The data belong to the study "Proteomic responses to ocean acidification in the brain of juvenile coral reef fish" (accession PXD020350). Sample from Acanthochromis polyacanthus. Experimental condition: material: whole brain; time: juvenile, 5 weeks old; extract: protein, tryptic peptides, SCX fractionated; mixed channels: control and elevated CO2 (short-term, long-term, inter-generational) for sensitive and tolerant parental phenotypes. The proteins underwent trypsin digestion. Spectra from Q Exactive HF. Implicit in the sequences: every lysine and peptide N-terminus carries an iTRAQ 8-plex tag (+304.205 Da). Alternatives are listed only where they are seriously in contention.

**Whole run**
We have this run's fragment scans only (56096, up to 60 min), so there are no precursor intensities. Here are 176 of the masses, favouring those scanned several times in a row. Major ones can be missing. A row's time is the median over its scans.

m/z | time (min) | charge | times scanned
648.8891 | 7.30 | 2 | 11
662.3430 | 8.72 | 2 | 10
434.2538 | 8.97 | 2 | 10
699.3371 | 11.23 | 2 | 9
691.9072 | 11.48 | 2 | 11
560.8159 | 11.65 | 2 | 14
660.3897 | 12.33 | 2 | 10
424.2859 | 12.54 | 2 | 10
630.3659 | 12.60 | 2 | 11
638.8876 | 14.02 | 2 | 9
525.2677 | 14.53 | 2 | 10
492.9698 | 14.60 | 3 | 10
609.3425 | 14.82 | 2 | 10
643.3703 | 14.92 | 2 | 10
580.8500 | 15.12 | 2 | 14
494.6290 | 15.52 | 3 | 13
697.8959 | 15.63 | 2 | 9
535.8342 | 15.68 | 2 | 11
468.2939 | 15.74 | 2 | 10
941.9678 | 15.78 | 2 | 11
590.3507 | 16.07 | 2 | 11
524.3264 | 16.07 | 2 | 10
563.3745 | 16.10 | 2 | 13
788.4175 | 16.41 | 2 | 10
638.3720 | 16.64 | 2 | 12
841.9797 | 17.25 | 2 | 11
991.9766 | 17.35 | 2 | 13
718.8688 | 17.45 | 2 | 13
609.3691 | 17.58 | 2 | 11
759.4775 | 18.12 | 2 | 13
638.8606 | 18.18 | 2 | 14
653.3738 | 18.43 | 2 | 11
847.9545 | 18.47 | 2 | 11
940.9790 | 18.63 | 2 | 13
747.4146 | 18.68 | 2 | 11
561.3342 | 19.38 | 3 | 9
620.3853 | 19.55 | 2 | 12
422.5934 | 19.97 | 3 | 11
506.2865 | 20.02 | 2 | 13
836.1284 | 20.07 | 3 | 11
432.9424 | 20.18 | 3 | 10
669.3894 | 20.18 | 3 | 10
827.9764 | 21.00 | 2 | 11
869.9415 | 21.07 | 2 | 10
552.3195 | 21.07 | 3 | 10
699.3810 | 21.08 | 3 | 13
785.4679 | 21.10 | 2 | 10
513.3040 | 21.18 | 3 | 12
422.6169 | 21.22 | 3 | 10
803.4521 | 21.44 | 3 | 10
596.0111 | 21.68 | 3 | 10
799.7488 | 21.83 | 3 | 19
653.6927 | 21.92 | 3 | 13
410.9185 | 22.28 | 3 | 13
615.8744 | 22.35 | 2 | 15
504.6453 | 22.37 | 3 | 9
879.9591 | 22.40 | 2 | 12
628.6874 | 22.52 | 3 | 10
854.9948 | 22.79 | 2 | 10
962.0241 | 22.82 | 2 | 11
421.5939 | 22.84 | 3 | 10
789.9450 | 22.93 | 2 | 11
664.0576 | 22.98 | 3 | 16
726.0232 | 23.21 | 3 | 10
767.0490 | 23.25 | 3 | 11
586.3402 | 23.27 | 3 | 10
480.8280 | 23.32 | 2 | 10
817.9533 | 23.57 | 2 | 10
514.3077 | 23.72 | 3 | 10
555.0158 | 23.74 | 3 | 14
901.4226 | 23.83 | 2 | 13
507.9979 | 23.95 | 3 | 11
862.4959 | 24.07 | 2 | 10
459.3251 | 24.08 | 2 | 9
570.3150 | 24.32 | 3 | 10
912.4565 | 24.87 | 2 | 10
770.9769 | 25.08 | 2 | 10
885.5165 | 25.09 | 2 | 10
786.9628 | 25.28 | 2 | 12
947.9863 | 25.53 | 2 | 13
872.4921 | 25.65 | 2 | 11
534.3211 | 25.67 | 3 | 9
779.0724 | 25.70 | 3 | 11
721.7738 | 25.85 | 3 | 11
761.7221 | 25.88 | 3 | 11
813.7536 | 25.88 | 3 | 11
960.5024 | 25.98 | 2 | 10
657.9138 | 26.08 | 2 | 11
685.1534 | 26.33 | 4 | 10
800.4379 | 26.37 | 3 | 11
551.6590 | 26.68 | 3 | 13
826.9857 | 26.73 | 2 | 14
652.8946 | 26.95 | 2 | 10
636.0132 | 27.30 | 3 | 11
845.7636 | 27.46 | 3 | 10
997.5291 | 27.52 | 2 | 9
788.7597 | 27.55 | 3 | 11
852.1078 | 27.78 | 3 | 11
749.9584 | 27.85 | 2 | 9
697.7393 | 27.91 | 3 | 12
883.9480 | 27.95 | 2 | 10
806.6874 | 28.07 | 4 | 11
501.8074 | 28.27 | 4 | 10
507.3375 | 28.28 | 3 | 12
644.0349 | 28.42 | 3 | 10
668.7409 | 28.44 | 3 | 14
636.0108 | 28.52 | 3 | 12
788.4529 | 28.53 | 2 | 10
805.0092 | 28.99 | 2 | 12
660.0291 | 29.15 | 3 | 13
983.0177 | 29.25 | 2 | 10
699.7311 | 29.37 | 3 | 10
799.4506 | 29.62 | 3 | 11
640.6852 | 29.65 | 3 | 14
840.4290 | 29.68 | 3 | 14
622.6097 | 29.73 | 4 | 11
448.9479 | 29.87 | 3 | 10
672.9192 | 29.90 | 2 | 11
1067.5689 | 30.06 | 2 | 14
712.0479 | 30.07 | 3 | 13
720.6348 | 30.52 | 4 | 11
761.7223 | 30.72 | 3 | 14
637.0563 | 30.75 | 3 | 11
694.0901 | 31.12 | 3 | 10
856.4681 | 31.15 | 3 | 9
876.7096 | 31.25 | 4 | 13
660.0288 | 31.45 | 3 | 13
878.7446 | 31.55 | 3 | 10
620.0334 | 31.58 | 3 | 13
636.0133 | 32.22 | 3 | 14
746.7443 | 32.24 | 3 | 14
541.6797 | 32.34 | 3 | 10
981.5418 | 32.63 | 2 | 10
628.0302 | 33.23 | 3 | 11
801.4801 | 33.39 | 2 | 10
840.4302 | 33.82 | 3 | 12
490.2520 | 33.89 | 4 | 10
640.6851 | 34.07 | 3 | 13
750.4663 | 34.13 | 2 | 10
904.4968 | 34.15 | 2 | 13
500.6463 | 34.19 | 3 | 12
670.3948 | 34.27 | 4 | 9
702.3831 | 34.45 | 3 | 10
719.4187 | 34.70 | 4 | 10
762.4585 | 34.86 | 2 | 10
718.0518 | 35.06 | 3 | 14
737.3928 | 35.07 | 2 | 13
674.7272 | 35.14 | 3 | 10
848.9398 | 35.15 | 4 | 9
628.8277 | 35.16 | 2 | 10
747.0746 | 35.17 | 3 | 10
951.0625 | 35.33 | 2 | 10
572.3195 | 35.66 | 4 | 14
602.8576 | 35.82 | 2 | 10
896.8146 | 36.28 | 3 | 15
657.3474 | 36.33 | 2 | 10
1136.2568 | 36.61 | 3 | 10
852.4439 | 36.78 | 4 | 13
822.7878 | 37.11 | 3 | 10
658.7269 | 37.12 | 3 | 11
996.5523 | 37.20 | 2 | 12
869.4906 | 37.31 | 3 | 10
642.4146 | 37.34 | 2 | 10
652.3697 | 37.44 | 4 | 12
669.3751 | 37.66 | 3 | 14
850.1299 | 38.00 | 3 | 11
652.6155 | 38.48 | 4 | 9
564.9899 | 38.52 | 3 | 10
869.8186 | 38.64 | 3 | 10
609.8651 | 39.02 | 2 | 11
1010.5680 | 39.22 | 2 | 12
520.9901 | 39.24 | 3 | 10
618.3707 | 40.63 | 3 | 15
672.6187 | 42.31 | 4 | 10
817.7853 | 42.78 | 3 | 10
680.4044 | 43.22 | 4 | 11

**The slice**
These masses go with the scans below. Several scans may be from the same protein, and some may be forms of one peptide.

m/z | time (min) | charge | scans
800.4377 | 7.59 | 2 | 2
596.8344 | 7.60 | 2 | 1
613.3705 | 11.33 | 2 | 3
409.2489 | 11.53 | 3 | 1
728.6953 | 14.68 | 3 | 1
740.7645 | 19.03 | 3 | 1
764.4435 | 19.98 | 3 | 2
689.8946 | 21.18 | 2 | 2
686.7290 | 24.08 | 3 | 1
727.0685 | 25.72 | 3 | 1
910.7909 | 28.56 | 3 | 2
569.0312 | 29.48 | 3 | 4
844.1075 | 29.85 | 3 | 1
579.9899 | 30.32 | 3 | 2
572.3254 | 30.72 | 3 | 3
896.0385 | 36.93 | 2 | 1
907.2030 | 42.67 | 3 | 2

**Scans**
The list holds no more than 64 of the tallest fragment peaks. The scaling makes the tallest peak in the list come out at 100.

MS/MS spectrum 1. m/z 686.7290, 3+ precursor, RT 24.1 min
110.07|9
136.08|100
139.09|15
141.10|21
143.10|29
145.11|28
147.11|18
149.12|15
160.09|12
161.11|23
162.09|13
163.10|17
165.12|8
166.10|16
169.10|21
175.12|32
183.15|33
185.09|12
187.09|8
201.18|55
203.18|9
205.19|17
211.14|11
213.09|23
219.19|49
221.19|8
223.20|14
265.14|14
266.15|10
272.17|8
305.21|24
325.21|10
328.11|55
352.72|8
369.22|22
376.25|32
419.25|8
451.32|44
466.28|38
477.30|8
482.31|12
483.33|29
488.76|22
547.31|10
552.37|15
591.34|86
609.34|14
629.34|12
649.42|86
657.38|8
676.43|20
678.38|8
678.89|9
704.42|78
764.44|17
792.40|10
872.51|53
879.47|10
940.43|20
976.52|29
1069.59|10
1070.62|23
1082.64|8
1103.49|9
Plausible peptides:
1) ATNIPAPLPDDPTK 99%
Marked peaks:
451.32: y1 +K
552.37: y2 +T
649.42: y3 +P
325.21: y3++
764.44: y4 +D
879.47: y5 +D
976.52: y6 +P
488.76: y6++
376.25: b1 +A
477.30: b2 +T
591.34: b3 +N
704.42: b4 +I
872.51: b6 +PA
1082.64: b8 +PL
676.43: a4
266.15: int. PAP
328.11: int. PDD
305.21: cleaved tag

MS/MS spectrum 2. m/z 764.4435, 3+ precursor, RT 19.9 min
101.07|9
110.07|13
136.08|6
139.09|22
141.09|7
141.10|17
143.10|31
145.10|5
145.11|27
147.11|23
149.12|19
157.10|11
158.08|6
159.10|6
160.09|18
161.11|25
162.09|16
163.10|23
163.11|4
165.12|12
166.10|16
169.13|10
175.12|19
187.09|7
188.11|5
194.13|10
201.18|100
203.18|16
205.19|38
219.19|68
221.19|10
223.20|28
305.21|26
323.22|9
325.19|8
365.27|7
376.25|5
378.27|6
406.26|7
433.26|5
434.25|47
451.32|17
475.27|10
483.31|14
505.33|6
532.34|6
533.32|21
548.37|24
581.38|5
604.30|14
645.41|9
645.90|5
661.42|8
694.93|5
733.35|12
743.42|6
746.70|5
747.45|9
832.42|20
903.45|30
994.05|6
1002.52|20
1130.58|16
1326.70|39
Plausible peptides:
1) EVKPVQVAVEEQTRA 99%
Marked peaks:
475.27: y4
604.30: y5 +E
733.35: y6 +E
832.42: y7 +V
903.45: y8 +A
1002.52: y9 +V
1130.58: y10 +Q
1326.70: y12 +PV
434.25: b1 +E
533.32: b2 +V
483.31: b3++ +K
581.38: b5++ +PV
645.41: b6++ +Q
694.93: b7++ +V
406.26: a1
505.33: a2
325.19: int. PVQ
101.07: Q immonium
305.21: cleaved tag

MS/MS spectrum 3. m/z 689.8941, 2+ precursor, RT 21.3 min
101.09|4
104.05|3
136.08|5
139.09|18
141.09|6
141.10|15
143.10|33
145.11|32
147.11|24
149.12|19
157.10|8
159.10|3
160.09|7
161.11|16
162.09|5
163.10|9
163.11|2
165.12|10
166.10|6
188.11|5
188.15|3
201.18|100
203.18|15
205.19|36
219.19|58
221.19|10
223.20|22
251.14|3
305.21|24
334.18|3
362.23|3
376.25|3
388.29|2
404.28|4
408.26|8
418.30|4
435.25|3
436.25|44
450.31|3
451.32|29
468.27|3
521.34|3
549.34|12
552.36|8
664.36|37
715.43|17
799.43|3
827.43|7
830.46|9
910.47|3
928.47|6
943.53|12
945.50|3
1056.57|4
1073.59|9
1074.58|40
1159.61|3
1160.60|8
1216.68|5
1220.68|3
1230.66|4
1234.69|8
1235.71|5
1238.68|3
Plausible peptides: no reliable match

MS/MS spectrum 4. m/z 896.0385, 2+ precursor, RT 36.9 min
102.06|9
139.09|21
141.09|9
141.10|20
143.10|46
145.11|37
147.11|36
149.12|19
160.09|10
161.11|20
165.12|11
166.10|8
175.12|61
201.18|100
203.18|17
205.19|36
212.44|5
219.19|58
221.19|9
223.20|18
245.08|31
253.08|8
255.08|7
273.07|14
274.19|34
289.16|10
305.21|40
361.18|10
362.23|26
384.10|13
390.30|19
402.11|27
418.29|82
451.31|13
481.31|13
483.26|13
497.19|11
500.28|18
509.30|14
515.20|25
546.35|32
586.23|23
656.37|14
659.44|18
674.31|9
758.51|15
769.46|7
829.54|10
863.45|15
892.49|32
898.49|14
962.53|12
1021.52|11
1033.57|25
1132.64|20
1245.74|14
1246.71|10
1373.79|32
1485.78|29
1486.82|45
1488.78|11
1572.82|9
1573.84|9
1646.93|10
Plausible peptides:
1) IQLVAVSYIPEVR 99%
Marked peaks:
175.12: y1 +R
274.19: y2 +V
500.28: y4 +PE
863.45: y7 +SYI
962.53: y8 +V
1033.57: y9 +A
1132.64: y10 +V
1245.74: y11 +L
1373.79: y12 +Q
418.29: b1 +I
546.35: b2 +Q
659.44: b3 +L
758.51: b4 +V
829.54: b5 +A
483.26: y4-NH3
390.30: a1
102.06: E immonium
305.21: cleaved tag

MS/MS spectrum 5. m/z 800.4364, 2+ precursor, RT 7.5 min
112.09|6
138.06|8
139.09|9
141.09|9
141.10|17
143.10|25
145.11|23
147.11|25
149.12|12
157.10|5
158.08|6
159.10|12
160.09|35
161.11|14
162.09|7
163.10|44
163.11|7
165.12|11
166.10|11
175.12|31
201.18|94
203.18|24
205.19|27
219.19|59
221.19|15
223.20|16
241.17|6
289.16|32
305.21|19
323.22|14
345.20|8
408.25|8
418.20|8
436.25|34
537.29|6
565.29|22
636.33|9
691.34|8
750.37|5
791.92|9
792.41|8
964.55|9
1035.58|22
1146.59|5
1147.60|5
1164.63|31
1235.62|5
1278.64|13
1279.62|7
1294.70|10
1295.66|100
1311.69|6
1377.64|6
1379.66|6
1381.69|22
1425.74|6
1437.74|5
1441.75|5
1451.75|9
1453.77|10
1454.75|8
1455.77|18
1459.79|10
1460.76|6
Plausible peptides:
1) MEANKENR 99%
Marked peaks:
175.12: y1 +R
289.16: y2 +N
418.20: y3 +E
964.55: y5 +NK
1035.58: y6 +A
1164.63: y7 +E
436.25: b1 +M
565.29: b2 +E
636.33: b3 +A
750.37: b4 +N
1425.74: b7 +KEN
1146.59: y7-H2O
1147.60: y7-NH3
1294.70: b6-NH3
408.25: a1
537.29: a2
791.92: precursor-NH3++
112.09: R-NH3 immonium
305.21: cleaved tag

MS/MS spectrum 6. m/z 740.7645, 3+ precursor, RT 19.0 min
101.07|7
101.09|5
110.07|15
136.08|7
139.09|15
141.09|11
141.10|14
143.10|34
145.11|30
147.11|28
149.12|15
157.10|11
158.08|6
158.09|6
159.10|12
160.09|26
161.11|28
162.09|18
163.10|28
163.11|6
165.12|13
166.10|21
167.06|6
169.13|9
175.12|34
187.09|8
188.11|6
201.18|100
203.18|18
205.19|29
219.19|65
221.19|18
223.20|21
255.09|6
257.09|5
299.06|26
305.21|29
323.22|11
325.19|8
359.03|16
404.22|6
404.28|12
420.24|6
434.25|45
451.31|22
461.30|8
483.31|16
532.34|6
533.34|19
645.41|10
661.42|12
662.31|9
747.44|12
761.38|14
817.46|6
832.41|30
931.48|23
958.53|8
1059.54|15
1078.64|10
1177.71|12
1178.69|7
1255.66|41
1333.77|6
Against scan 2, this peptide measures about 71.04 Da lighter. The peaks in common include that scan's b1, b3++ and b6++. Moved by the same mass: scan 2's y4 to 404.22 (y3 here), y6 to 662.31 (y5 here), y7 to 761.38 (y6 here), y8 to 832.41 (y7 here), y9 to 931.48 (y8 here).
Plausible peptides:
1) EVKPVQVAVEEQTR 99%
Marked peaks:
175.12: y1 +R
404.22: y3 +QT
662.31: y5 +EE
761.38: y6 +V
832.41: y7 +A
931.48: y8 +V
1059.54: y9 +Q
1255.66: y11 +PV
434.25: b1 +E
483.31: b3++ +VK
645.41: b6++ +PVQ
158.09: y1-NH3
325.19: int. PVQ
101.07: Q immonium
305.21: cleaved tag

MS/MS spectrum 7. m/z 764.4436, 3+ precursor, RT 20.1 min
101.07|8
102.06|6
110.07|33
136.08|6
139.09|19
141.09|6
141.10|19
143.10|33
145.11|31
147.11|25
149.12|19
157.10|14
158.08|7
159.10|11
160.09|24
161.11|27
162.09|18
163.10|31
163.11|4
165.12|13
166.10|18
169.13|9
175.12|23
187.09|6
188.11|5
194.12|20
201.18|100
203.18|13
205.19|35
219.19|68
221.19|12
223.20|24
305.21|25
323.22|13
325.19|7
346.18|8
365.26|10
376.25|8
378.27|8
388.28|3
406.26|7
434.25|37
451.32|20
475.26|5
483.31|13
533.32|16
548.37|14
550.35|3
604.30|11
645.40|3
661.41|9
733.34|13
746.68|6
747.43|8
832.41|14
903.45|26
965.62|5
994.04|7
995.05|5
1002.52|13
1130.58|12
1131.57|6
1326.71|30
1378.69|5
The same precursor as scan 2 and at about the same time. Recurring here: that scan's y4, y5, y6, y7, y8, y9, y10 and y12.
Plausible peptides:
1) EVKPVQVAVEEQTRA 99%
Marked peaks:
475.26: y4
604.30: y5 +E
733.34: y6 +E
832.41: y7 +V
903.45: y8 +A
1002.52: y9 +V
1130.58: y10 +Q
1326.71: y12 +PV
434.25: b1 +E
533.32: b2 +V
965.62: b3 +K
483.31: b3++
645.40: b6++ +PVQ
406.26: a1
101.07: Q immonium
102.06: E immonium
305.21: cleaved tag

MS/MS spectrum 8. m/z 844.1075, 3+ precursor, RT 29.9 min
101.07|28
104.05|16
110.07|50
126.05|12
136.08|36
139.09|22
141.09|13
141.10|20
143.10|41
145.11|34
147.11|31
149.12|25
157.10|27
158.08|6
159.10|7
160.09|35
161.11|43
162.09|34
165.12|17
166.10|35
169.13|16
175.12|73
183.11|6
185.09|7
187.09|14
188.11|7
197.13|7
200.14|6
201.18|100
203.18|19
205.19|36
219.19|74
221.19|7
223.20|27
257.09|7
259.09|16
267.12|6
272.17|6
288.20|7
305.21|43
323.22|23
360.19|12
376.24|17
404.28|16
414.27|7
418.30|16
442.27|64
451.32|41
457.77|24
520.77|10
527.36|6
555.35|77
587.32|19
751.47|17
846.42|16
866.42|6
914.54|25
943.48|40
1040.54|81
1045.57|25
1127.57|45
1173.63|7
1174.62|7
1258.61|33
Plausible peptides:
1) HLPVYMQVMSPPSVQEVER 99%
Marked peaks:
175.12: y1 +R
846.42: y7
943.48: y8 +P
1040.54: y9 +P
520.77: y9++
1127.57: y10 +S
1258.61: y11 +M
442.27: b1 +H
555.35: b2 +L
751.47: b4 +PV
376.24: b4++
914.54: b5 +Y
457.77: b5++
1045.57: b6 +M
1173.63: b7 +Q
587.32: b7++
414.27: a1
527.36: a2
157.10: int. SP-CO
169.13: int. PV-CO
185.09: int. SP
197.13: int. PV
360.19: int. PVY
101.07: Q immonium
104.05: M immonium
110.07: H immonium
136.08: Y immonium
305.21: cleaved tag

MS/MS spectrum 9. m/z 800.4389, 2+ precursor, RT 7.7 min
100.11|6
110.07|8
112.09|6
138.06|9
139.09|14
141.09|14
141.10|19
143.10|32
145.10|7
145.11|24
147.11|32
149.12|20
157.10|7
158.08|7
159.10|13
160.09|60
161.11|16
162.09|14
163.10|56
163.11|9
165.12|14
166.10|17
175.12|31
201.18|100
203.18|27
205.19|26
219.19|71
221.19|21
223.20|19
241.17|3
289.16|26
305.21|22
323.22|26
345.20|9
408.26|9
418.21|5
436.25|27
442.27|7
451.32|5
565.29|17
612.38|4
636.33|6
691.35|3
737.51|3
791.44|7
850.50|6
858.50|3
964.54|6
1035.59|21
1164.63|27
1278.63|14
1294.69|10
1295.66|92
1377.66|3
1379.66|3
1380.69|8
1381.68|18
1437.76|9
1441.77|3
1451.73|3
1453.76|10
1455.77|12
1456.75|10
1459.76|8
Same precursor as scan 5 and at about the same time. Shared peaks include that scan's b2, b3, y1, y2, y3, y5, y6 and y7.
Plausible peptides:
1) MEANKENR 99%
Marked peaks:
175.12: y1 +R
289.16: y2 +N
418.21: y3 +E
850.50: y4 +K
964.54: y5 +N
1035.59: y6 +A
1164.63: y7 +E
436.25: b1 +M
565.29: b2 +E
636.33: b3 +A
1294.69: b6-NH3
408.26: a1
791.44: precursor-H2O++
112.09: R-NH3 immonium
305.21: cleaved tag

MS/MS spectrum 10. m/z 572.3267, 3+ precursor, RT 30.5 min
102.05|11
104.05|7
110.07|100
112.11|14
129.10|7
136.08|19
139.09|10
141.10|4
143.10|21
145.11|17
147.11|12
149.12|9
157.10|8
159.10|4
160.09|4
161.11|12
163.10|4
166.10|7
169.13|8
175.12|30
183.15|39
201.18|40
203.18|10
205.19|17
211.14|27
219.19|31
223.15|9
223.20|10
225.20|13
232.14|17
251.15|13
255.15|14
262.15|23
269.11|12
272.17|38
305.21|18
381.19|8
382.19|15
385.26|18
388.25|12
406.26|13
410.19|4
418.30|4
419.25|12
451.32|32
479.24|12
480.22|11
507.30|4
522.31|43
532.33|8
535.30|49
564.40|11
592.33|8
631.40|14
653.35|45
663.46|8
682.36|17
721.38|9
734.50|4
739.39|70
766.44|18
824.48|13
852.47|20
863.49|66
Plausible peptides:
1) TEFGLPLMHIPR 99%
Marked peaks:
175.12: y1 +R
272.17: y2 +P
385.26: y3 +I
522.31: y4 +H
653.35: y5 +M
766.44: y6 +L
863.49: y7 +P
406.26: b1 +T
535.30: b2 +E
682.36: b3 +F
739.39: b4 +G
852.47: b5 +L
255.15: y2-NH3
721.38: b4-H2O
507.30: a2
824.48: a5
183.15: int. LP-CO
211.14: int. LP
223.15: int. HI-CO
251.15: int. HI
269.11: int. MH
382.19: int. LMH
479.24: int. PLMH
592.33: int. PLMHI
102.05: E immonium
104.05: M immonium
110.07: H immonium
305.21: cleaved tag

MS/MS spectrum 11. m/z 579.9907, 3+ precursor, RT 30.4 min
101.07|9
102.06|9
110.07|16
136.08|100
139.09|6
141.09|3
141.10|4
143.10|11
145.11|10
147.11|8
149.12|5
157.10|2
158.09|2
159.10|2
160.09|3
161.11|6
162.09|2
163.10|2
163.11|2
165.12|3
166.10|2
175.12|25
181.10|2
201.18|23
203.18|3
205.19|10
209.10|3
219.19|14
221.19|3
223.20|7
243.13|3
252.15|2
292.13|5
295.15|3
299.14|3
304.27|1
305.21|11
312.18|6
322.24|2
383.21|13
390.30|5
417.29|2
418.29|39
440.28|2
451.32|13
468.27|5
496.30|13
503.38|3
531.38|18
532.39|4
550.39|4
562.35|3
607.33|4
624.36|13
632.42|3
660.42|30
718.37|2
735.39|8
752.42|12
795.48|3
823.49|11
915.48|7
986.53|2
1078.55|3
Plausible peptides:
1) LIEYYQQLAHR 99%
Marked peaks:
175.12: y1 +R
312.18: y2 +H
383.21: y3 +A
496.30: y4 +L
624.36: y5 +Q
752.42: y6 +Q
915.48: y7 +Y
1078.55: y8 +Y
418.29: b1 +L
531.38: b2 +I
660.42: b3 +E
823.49: b4 +Y
986.53: b5 +Y
158.09: y1-NH3
295.15: y2-NH3
607.33: y5-NH3
735.39: y6-NH3
390.30: a1
503.38: a2
632.42: a3
209.10: int. AH
243.13: int. IE
292.13: int. YQ
101.07: Q immonium
102.06: E immonium
110.07: H immonium
136.08: Y immonium
305.21: cleaved tag

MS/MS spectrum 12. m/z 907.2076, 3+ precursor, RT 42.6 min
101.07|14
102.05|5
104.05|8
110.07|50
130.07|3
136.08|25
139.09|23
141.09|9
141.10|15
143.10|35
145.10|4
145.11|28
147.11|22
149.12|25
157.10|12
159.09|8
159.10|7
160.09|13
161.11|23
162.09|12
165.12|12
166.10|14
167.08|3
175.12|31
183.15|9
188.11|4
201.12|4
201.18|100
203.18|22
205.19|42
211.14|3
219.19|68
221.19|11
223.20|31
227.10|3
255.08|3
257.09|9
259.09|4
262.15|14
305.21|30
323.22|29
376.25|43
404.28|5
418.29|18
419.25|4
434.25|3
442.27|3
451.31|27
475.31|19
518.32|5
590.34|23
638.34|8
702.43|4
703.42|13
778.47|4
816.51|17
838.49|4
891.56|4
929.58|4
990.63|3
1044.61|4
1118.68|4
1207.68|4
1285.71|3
Plausible peptides: not identified

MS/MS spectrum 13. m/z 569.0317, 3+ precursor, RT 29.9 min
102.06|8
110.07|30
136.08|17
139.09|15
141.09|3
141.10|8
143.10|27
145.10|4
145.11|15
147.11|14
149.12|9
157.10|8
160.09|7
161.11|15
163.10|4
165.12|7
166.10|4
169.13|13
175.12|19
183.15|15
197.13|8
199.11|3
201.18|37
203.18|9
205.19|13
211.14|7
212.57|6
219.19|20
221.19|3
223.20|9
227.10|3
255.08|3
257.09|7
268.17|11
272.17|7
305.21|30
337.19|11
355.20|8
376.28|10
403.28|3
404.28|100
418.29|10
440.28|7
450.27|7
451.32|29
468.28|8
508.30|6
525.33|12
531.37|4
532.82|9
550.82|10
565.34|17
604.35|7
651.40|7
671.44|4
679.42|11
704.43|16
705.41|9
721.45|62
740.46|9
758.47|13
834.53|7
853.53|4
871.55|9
Plausible peptides:
1) VPLGSLIPVPRPR 99%
Marked peaks:
175.12: y1 +R
272.17: y2 +P
525.33: y4 +PR
721.45: y6 +PV
834.53: y7 +I
651.40: y12++
404.28: b1 +V
671.44: b4 +PLG
758.47: b5 +S
871.55: b6 +L
508.30: y4-NH3
704.43: y6-NH3
740.46: b5-H2O
853.53: b6-H2O
376.28: a1
268.17: int. PLG
355.20: int. PLGS
468.28: int. PLGSL
305.21: cleaved tag

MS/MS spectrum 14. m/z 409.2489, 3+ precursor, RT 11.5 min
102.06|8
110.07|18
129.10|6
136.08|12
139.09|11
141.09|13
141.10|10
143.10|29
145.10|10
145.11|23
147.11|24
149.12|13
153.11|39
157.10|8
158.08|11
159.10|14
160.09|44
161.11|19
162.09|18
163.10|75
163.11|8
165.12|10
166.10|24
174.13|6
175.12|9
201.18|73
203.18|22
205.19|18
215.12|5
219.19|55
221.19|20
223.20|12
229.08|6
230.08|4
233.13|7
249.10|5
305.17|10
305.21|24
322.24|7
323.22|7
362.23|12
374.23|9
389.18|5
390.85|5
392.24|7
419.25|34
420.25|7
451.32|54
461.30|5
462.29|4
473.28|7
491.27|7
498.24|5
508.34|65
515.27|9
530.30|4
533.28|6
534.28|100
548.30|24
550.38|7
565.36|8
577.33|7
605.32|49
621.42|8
Plausible peptides:
1) ADLGGGK 40%
2) other 60%
Marked peaks:
451.32: y1 +K
508.34: y2 +G
565.36: y3 +G
491.27: b2 +AD
305.21: cleaved tag

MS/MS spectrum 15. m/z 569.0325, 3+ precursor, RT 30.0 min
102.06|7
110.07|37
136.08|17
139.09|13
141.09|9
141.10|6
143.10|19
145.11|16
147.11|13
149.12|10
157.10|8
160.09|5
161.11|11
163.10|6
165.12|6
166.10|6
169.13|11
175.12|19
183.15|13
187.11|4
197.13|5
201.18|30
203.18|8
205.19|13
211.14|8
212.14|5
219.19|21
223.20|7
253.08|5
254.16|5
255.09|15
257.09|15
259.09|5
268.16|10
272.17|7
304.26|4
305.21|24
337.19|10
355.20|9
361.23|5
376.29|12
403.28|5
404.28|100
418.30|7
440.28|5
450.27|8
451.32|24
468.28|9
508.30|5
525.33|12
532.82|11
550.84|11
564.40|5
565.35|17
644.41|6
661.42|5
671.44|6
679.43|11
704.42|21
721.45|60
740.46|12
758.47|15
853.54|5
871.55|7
The same precursor as scan 13 and at about the same time. Recurring here: scan 13's b1, b4, b5, b6, y1, y2, y4 and y6.
Plausible peptides:
1) VPLGSLIPVPRPR 99%
Marked peaks:
175.12: y1 +R
272.17: y2 +P
525.33: y4 +PR
721.45: y6 +PV
361.23: y6++
404.28: b1 +V
671.44: b4 +PLG
758.47: b5 +S
871.55: b6 +L
254.16: y2-H2O
508.30: y4-NH3
704.42: y6-NH3
740.46: b5-H2O
853.54: b6-H2O
376.29: a1
268.16: int. PLG
355.20: int. PLGS
468.28: int. PLGSL
305.21: cleaved tag

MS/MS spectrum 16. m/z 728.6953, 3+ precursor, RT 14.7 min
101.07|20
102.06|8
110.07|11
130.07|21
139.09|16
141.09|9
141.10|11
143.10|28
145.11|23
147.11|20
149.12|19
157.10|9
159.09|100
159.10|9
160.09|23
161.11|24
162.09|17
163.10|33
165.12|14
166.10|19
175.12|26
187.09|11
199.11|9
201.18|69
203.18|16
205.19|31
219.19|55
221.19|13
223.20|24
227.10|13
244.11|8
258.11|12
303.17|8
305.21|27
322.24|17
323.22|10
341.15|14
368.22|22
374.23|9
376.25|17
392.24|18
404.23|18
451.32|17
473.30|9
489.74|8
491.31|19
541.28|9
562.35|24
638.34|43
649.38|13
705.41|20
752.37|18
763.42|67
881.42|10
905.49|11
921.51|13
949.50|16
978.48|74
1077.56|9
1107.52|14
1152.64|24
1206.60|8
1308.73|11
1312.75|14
Plausible peptides:
1) SVASGGWQEPENPHTQR 99%
Marked peaks:
175.12: y1 +R
303.17: y2 +Q
404.23: y3 +T
541.28: y4 +H
638.34: y5 +P
752.37: y6 +N
881.42: y7 +E
978.48: y8 +P
489.74: y8++
1107.52: y9 +E
392.24: b1 +S
491.31: b2 +V
562.35: b3 +A
649.38: b4 +S
763.42: b6 +GG
949.50: b7 +W
1077.56: b8 +Q
1206.60: b9 +E
473.30: b2-H2O
921.51: a7
341.15: int. PEN
101.07: Q immonium
102.06: E immonium
110.07: H immonium
159.09: W immonium
305.21: cleaved tag

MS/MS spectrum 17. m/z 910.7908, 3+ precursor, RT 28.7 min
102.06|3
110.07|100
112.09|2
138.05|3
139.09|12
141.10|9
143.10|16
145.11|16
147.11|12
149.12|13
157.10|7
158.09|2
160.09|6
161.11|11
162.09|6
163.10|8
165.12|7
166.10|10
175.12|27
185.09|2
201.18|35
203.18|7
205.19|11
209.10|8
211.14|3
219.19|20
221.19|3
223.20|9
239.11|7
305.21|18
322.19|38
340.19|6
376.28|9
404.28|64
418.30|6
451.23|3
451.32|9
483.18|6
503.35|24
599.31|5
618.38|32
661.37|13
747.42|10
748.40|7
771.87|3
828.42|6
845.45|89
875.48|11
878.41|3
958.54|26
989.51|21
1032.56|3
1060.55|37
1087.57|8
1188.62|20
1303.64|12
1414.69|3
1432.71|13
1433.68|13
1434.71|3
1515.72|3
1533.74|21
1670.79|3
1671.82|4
Plausible peptides: no confident match

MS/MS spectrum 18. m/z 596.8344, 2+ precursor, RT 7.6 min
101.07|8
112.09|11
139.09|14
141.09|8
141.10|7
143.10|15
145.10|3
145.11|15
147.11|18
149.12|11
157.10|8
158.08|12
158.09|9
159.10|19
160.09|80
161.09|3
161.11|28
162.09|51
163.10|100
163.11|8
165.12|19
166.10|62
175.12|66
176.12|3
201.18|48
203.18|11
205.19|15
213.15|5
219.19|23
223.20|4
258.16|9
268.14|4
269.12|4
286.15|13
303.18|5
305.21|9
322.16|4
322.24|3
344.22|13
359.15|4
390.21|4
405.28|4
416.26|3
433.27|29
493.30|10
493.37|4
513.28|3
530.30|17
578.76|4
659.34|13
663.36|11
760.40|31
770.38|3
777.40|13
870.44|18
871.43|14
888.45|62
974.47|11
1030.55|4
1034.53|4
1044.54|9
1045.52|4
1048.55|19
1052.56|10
Plausible peptides:
1) QTENLQR 99%
Marked peaks:
175.12: y1 +R
303.18: y2 +Q
416.26: y3 +L
530.30: y4 +N
659.34: y5 +E
760.40: y6 +T
433.27: b1 +Q
663.36: b3 +TE
777.40: b4 +N
158.09: y1-NH3
286.15: y2-NH3
513.28: y4-NH3
405.28: a1
101.07: Q immonium
112.09: R-NH3 immonium

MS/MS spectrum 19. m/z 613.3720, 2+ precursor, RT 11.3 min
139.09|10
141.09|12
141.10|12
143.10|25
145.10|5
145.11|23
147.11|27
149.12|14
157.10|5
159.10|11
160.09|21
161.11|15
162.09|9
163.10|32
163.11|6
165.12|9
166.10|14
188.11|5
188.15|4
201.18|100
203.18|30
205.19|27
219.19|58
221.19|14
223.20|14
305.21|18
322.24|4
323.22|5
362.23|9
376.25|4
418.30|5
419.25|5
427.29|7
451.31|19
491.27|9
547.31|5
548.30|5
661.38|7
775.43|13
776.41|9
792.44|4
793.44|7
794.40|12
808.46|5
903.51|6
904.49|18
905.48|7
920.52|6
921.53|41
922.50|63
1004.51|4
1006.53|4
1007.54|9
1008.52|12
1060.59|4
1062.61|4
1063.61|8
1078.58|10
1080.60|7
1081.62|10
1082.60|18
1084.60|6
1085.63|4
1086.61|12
Plausible peptides:
1) ADLGGGK 40%
2) other 60%
Marked peaks:
451.31: y1 +K
376.25: b1 +A
491.27: b2 +D
661.38: b4 +LG
775.43: b6 +GG
305.21: cleaved tag

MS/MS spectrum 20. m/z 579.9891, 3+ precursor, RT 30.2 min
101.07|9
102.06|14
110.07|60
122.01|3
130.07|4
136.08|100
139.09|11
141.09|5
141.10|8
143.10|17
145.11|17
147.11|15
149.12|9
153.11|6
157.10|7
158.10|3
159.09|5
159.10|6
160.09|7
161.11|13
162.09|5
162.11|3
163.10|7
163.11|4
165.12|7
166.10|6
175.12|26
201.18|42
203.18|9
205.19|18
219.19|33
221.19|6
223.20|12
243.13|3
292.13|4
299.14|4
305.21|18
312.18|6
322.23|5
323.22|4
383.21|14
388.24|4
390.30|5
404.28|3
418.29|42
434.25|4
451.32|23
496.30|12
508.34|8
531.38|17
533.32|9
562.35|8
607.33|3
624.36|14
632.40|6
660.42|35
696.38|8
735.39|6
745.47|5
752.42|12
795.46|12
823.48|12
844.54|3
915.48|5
The same precursor as scan 11 and at about the same time. Shared peaks include that scan's b4, y1, y2, y3, y4, y5, y6 and y7.
Plausible peptides:
1) LIEYYQQLAHR 99%
Marked peaks:
175.12: y1 +R
312.18: y2 +H
383.21: y3 +A
496.30: y4 +L
624.36: y5 +Q
752.42: y6 +Q
915.48: y7 +Y
418.29: b1 +L
531.38: b2 +I
660.42: b3 +E
823.48: b4 +Y
607.33: y5-NH3
735.39: y6-NH3
390.30: a1
243.13: int. IE
292.13: int. YQ
101.07: Q immonium
102.06: E immonium
110.07: H immonium
136.08: Y immonium
305.21: cleaved tag

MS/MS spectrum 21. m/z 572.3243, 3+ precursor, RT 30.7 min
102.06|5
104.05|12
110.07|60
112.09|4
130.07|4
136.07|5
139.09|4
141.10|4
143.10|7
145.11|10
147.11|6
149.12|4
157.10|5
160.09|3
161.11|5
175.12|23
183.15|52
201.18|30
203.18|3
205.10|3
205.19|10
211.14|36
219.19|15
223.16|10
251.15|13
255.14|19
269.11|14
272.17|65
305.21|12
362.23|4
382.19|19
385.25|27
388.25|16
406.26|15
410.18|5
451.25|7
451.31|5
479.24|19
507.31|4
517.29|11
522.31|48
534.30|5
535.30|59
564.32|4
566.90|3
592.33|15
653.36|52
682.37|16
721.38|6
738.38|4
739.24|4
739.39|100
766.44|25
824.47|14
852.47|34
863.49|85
The same precursor as scan 10 and at about the same time. The peaks in common include that scan's b5, y1, y2, y3, y4, y5, y6 and y7.
Plausible peptides:
1) TEFGLPLMHIPR 99%
Marked peaks:
175.12: y1 +R
272.17: y2 +P
385.25: y3 +I
522.31: y4 +H
653.36: y5 +M
766.44: y6 +L
863.49: y7 +P
406.26: b1 +T
535.30: b2 +E
682.37: b3 +F
739.39: b4 +G
852.47: b5 +L
255.14: y2-NH3
517.29: b2-H2O
721.38: b4-H2O
507.31: a2
824.47: a5
183.15: int. LP-CO
205.10: int. FG
211.14: int. LP
223.16: int. HI-CO
251.15: int. HI
269.11: int. MH
382.19: int. LMH
479.24: int. PLMH
592.33: int. PLMHI
102.06: E immonium
104.05: M immonium
110.07: H immonium
112.09: R-NH3 immonium
305.21: cleaved tag

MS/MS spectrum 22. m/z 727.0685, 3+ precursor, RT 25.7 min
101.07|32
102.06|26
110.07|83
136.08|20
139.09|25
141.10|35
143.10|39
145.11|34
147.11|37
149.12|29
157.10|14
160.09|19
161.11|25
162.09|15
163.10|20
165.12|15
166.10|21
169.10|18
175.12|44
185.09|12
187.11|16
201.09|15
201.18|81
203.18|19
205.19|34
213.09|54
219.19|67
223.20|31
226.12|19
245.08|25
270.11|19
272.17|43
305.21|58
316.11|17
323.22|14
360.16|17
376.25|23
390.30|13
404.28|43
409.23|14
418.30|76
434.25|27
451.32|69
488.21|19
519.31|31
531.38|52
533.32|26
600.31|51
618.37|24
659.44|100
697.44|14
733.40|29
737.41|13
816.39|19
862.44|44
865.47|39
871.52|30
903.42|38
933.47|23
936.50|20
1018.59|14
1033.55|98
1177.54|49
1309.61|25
Plausible peptides:
1) LLQPDFQPAGASQLHPR 99%
Marked peaks:
175.12: y1 +R
272.17: y2 +P
409.23: y3 +H
737.41: y6 +SQL
865.47: y8 +GA
936.50: y9 +A
1033.55: y10 +P
418.30: b1 +L
531.38: b2 +L
659.44: b3 +Q
871.52: b5 +PD
1018.59: b6 +F
390.30: a1
226.12: int. PAG
360.16: int. PDF
488.21: int. QPDF
101.07: Q immonium
110.07: H immonium
305.21: cleaved tag

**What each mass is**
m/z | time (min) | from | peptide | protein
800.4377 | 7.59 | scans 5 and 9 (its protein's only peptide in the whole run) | MEANKENR | Stathmin (A0A3Q1FCJ6) (rests on one peptide)
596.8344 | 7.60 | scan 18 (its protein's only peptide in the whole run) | QTENLQR | Exocyst complex component 7 (A0A3Q1FET0) (rests on one peptide)
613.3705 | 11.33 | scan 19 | ADLGGGK (only a guess) | Supervillin a (A0A3Q1G319), if the peptide is right
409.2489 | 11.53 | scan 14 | ADLGGGK (only a guess) | Supervillin a (A0A3Q1G319), if the peptide is right
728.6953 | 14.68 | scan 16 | SVASGGWQEPENPHTQR | Dynactin subunit 4 (A0A3Q1GIJ1)
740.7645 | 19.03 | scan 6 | EVKPVQVAVEEQTR | Translocase of inner mitochondrial membrane 29 (A0A3Q1GN89)
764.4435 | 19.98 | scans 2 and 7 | EVKPVQVAVEEQTRA | Translocase of inner mitochondrial membrane 29 (A0A3Q1GN89)
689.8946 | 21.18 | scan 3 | not assigned | -
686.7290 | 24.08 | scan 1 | ATNIPAPLPDDPTK | Dynactin subunit 4 (A0A3Q1GIJ1)
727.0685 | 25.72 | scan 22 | LLQPDFQPAGASQLHPR | Dynactin subunit 4 (A0A3Q1GIJ1)
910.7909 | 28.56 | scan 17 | not assigned | -
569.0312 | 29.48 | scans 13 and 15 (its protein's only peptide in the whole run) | VPLGSLIPVPRPR | Atlastin GTPase 2 (A0A3Q1GU69) (rests on one peptide)
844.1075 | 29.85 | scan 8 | HLPVYMQVMSPPSVQEVER | Translocase of inner mitochondrial membrane 29 (A0A3Q1GN89)
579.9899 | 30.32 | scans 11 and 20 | LIEYYQQLAHR | Dynactin subunit 4 (A0A3Q1GIJ1)
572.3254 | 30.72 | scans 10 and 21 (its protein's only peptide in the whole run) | TEFGLPLMHIPR | Trans-1,2-dihydrobenzene-1,2-diol dehydrogenase (A0A3Q1FQ52) (rests on one peptide)
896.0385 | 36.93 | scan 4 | IQLVAVSYIPEVR | Dynactin subunit 4 (A0A3Q1GIJ1)
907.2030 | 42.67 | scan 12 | not assigned | -

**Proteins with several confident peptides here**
- Scans 1, 4, 11, 16, 20 and 22: 5 peptides of Dynactin subunit 4 (A0A3Q1GIJ1). These scans cover residues 87-100, 127-143, 147-157, 256-272 and 305-317 of its 469 residues.
- Scans 2, 6, 7 and 8: 3 peptides of Translocase of inner mitochondrial membrane 29 (A0A3Q1GN89). These scans cover residues 195-213 and 243-257 of its 257 residues.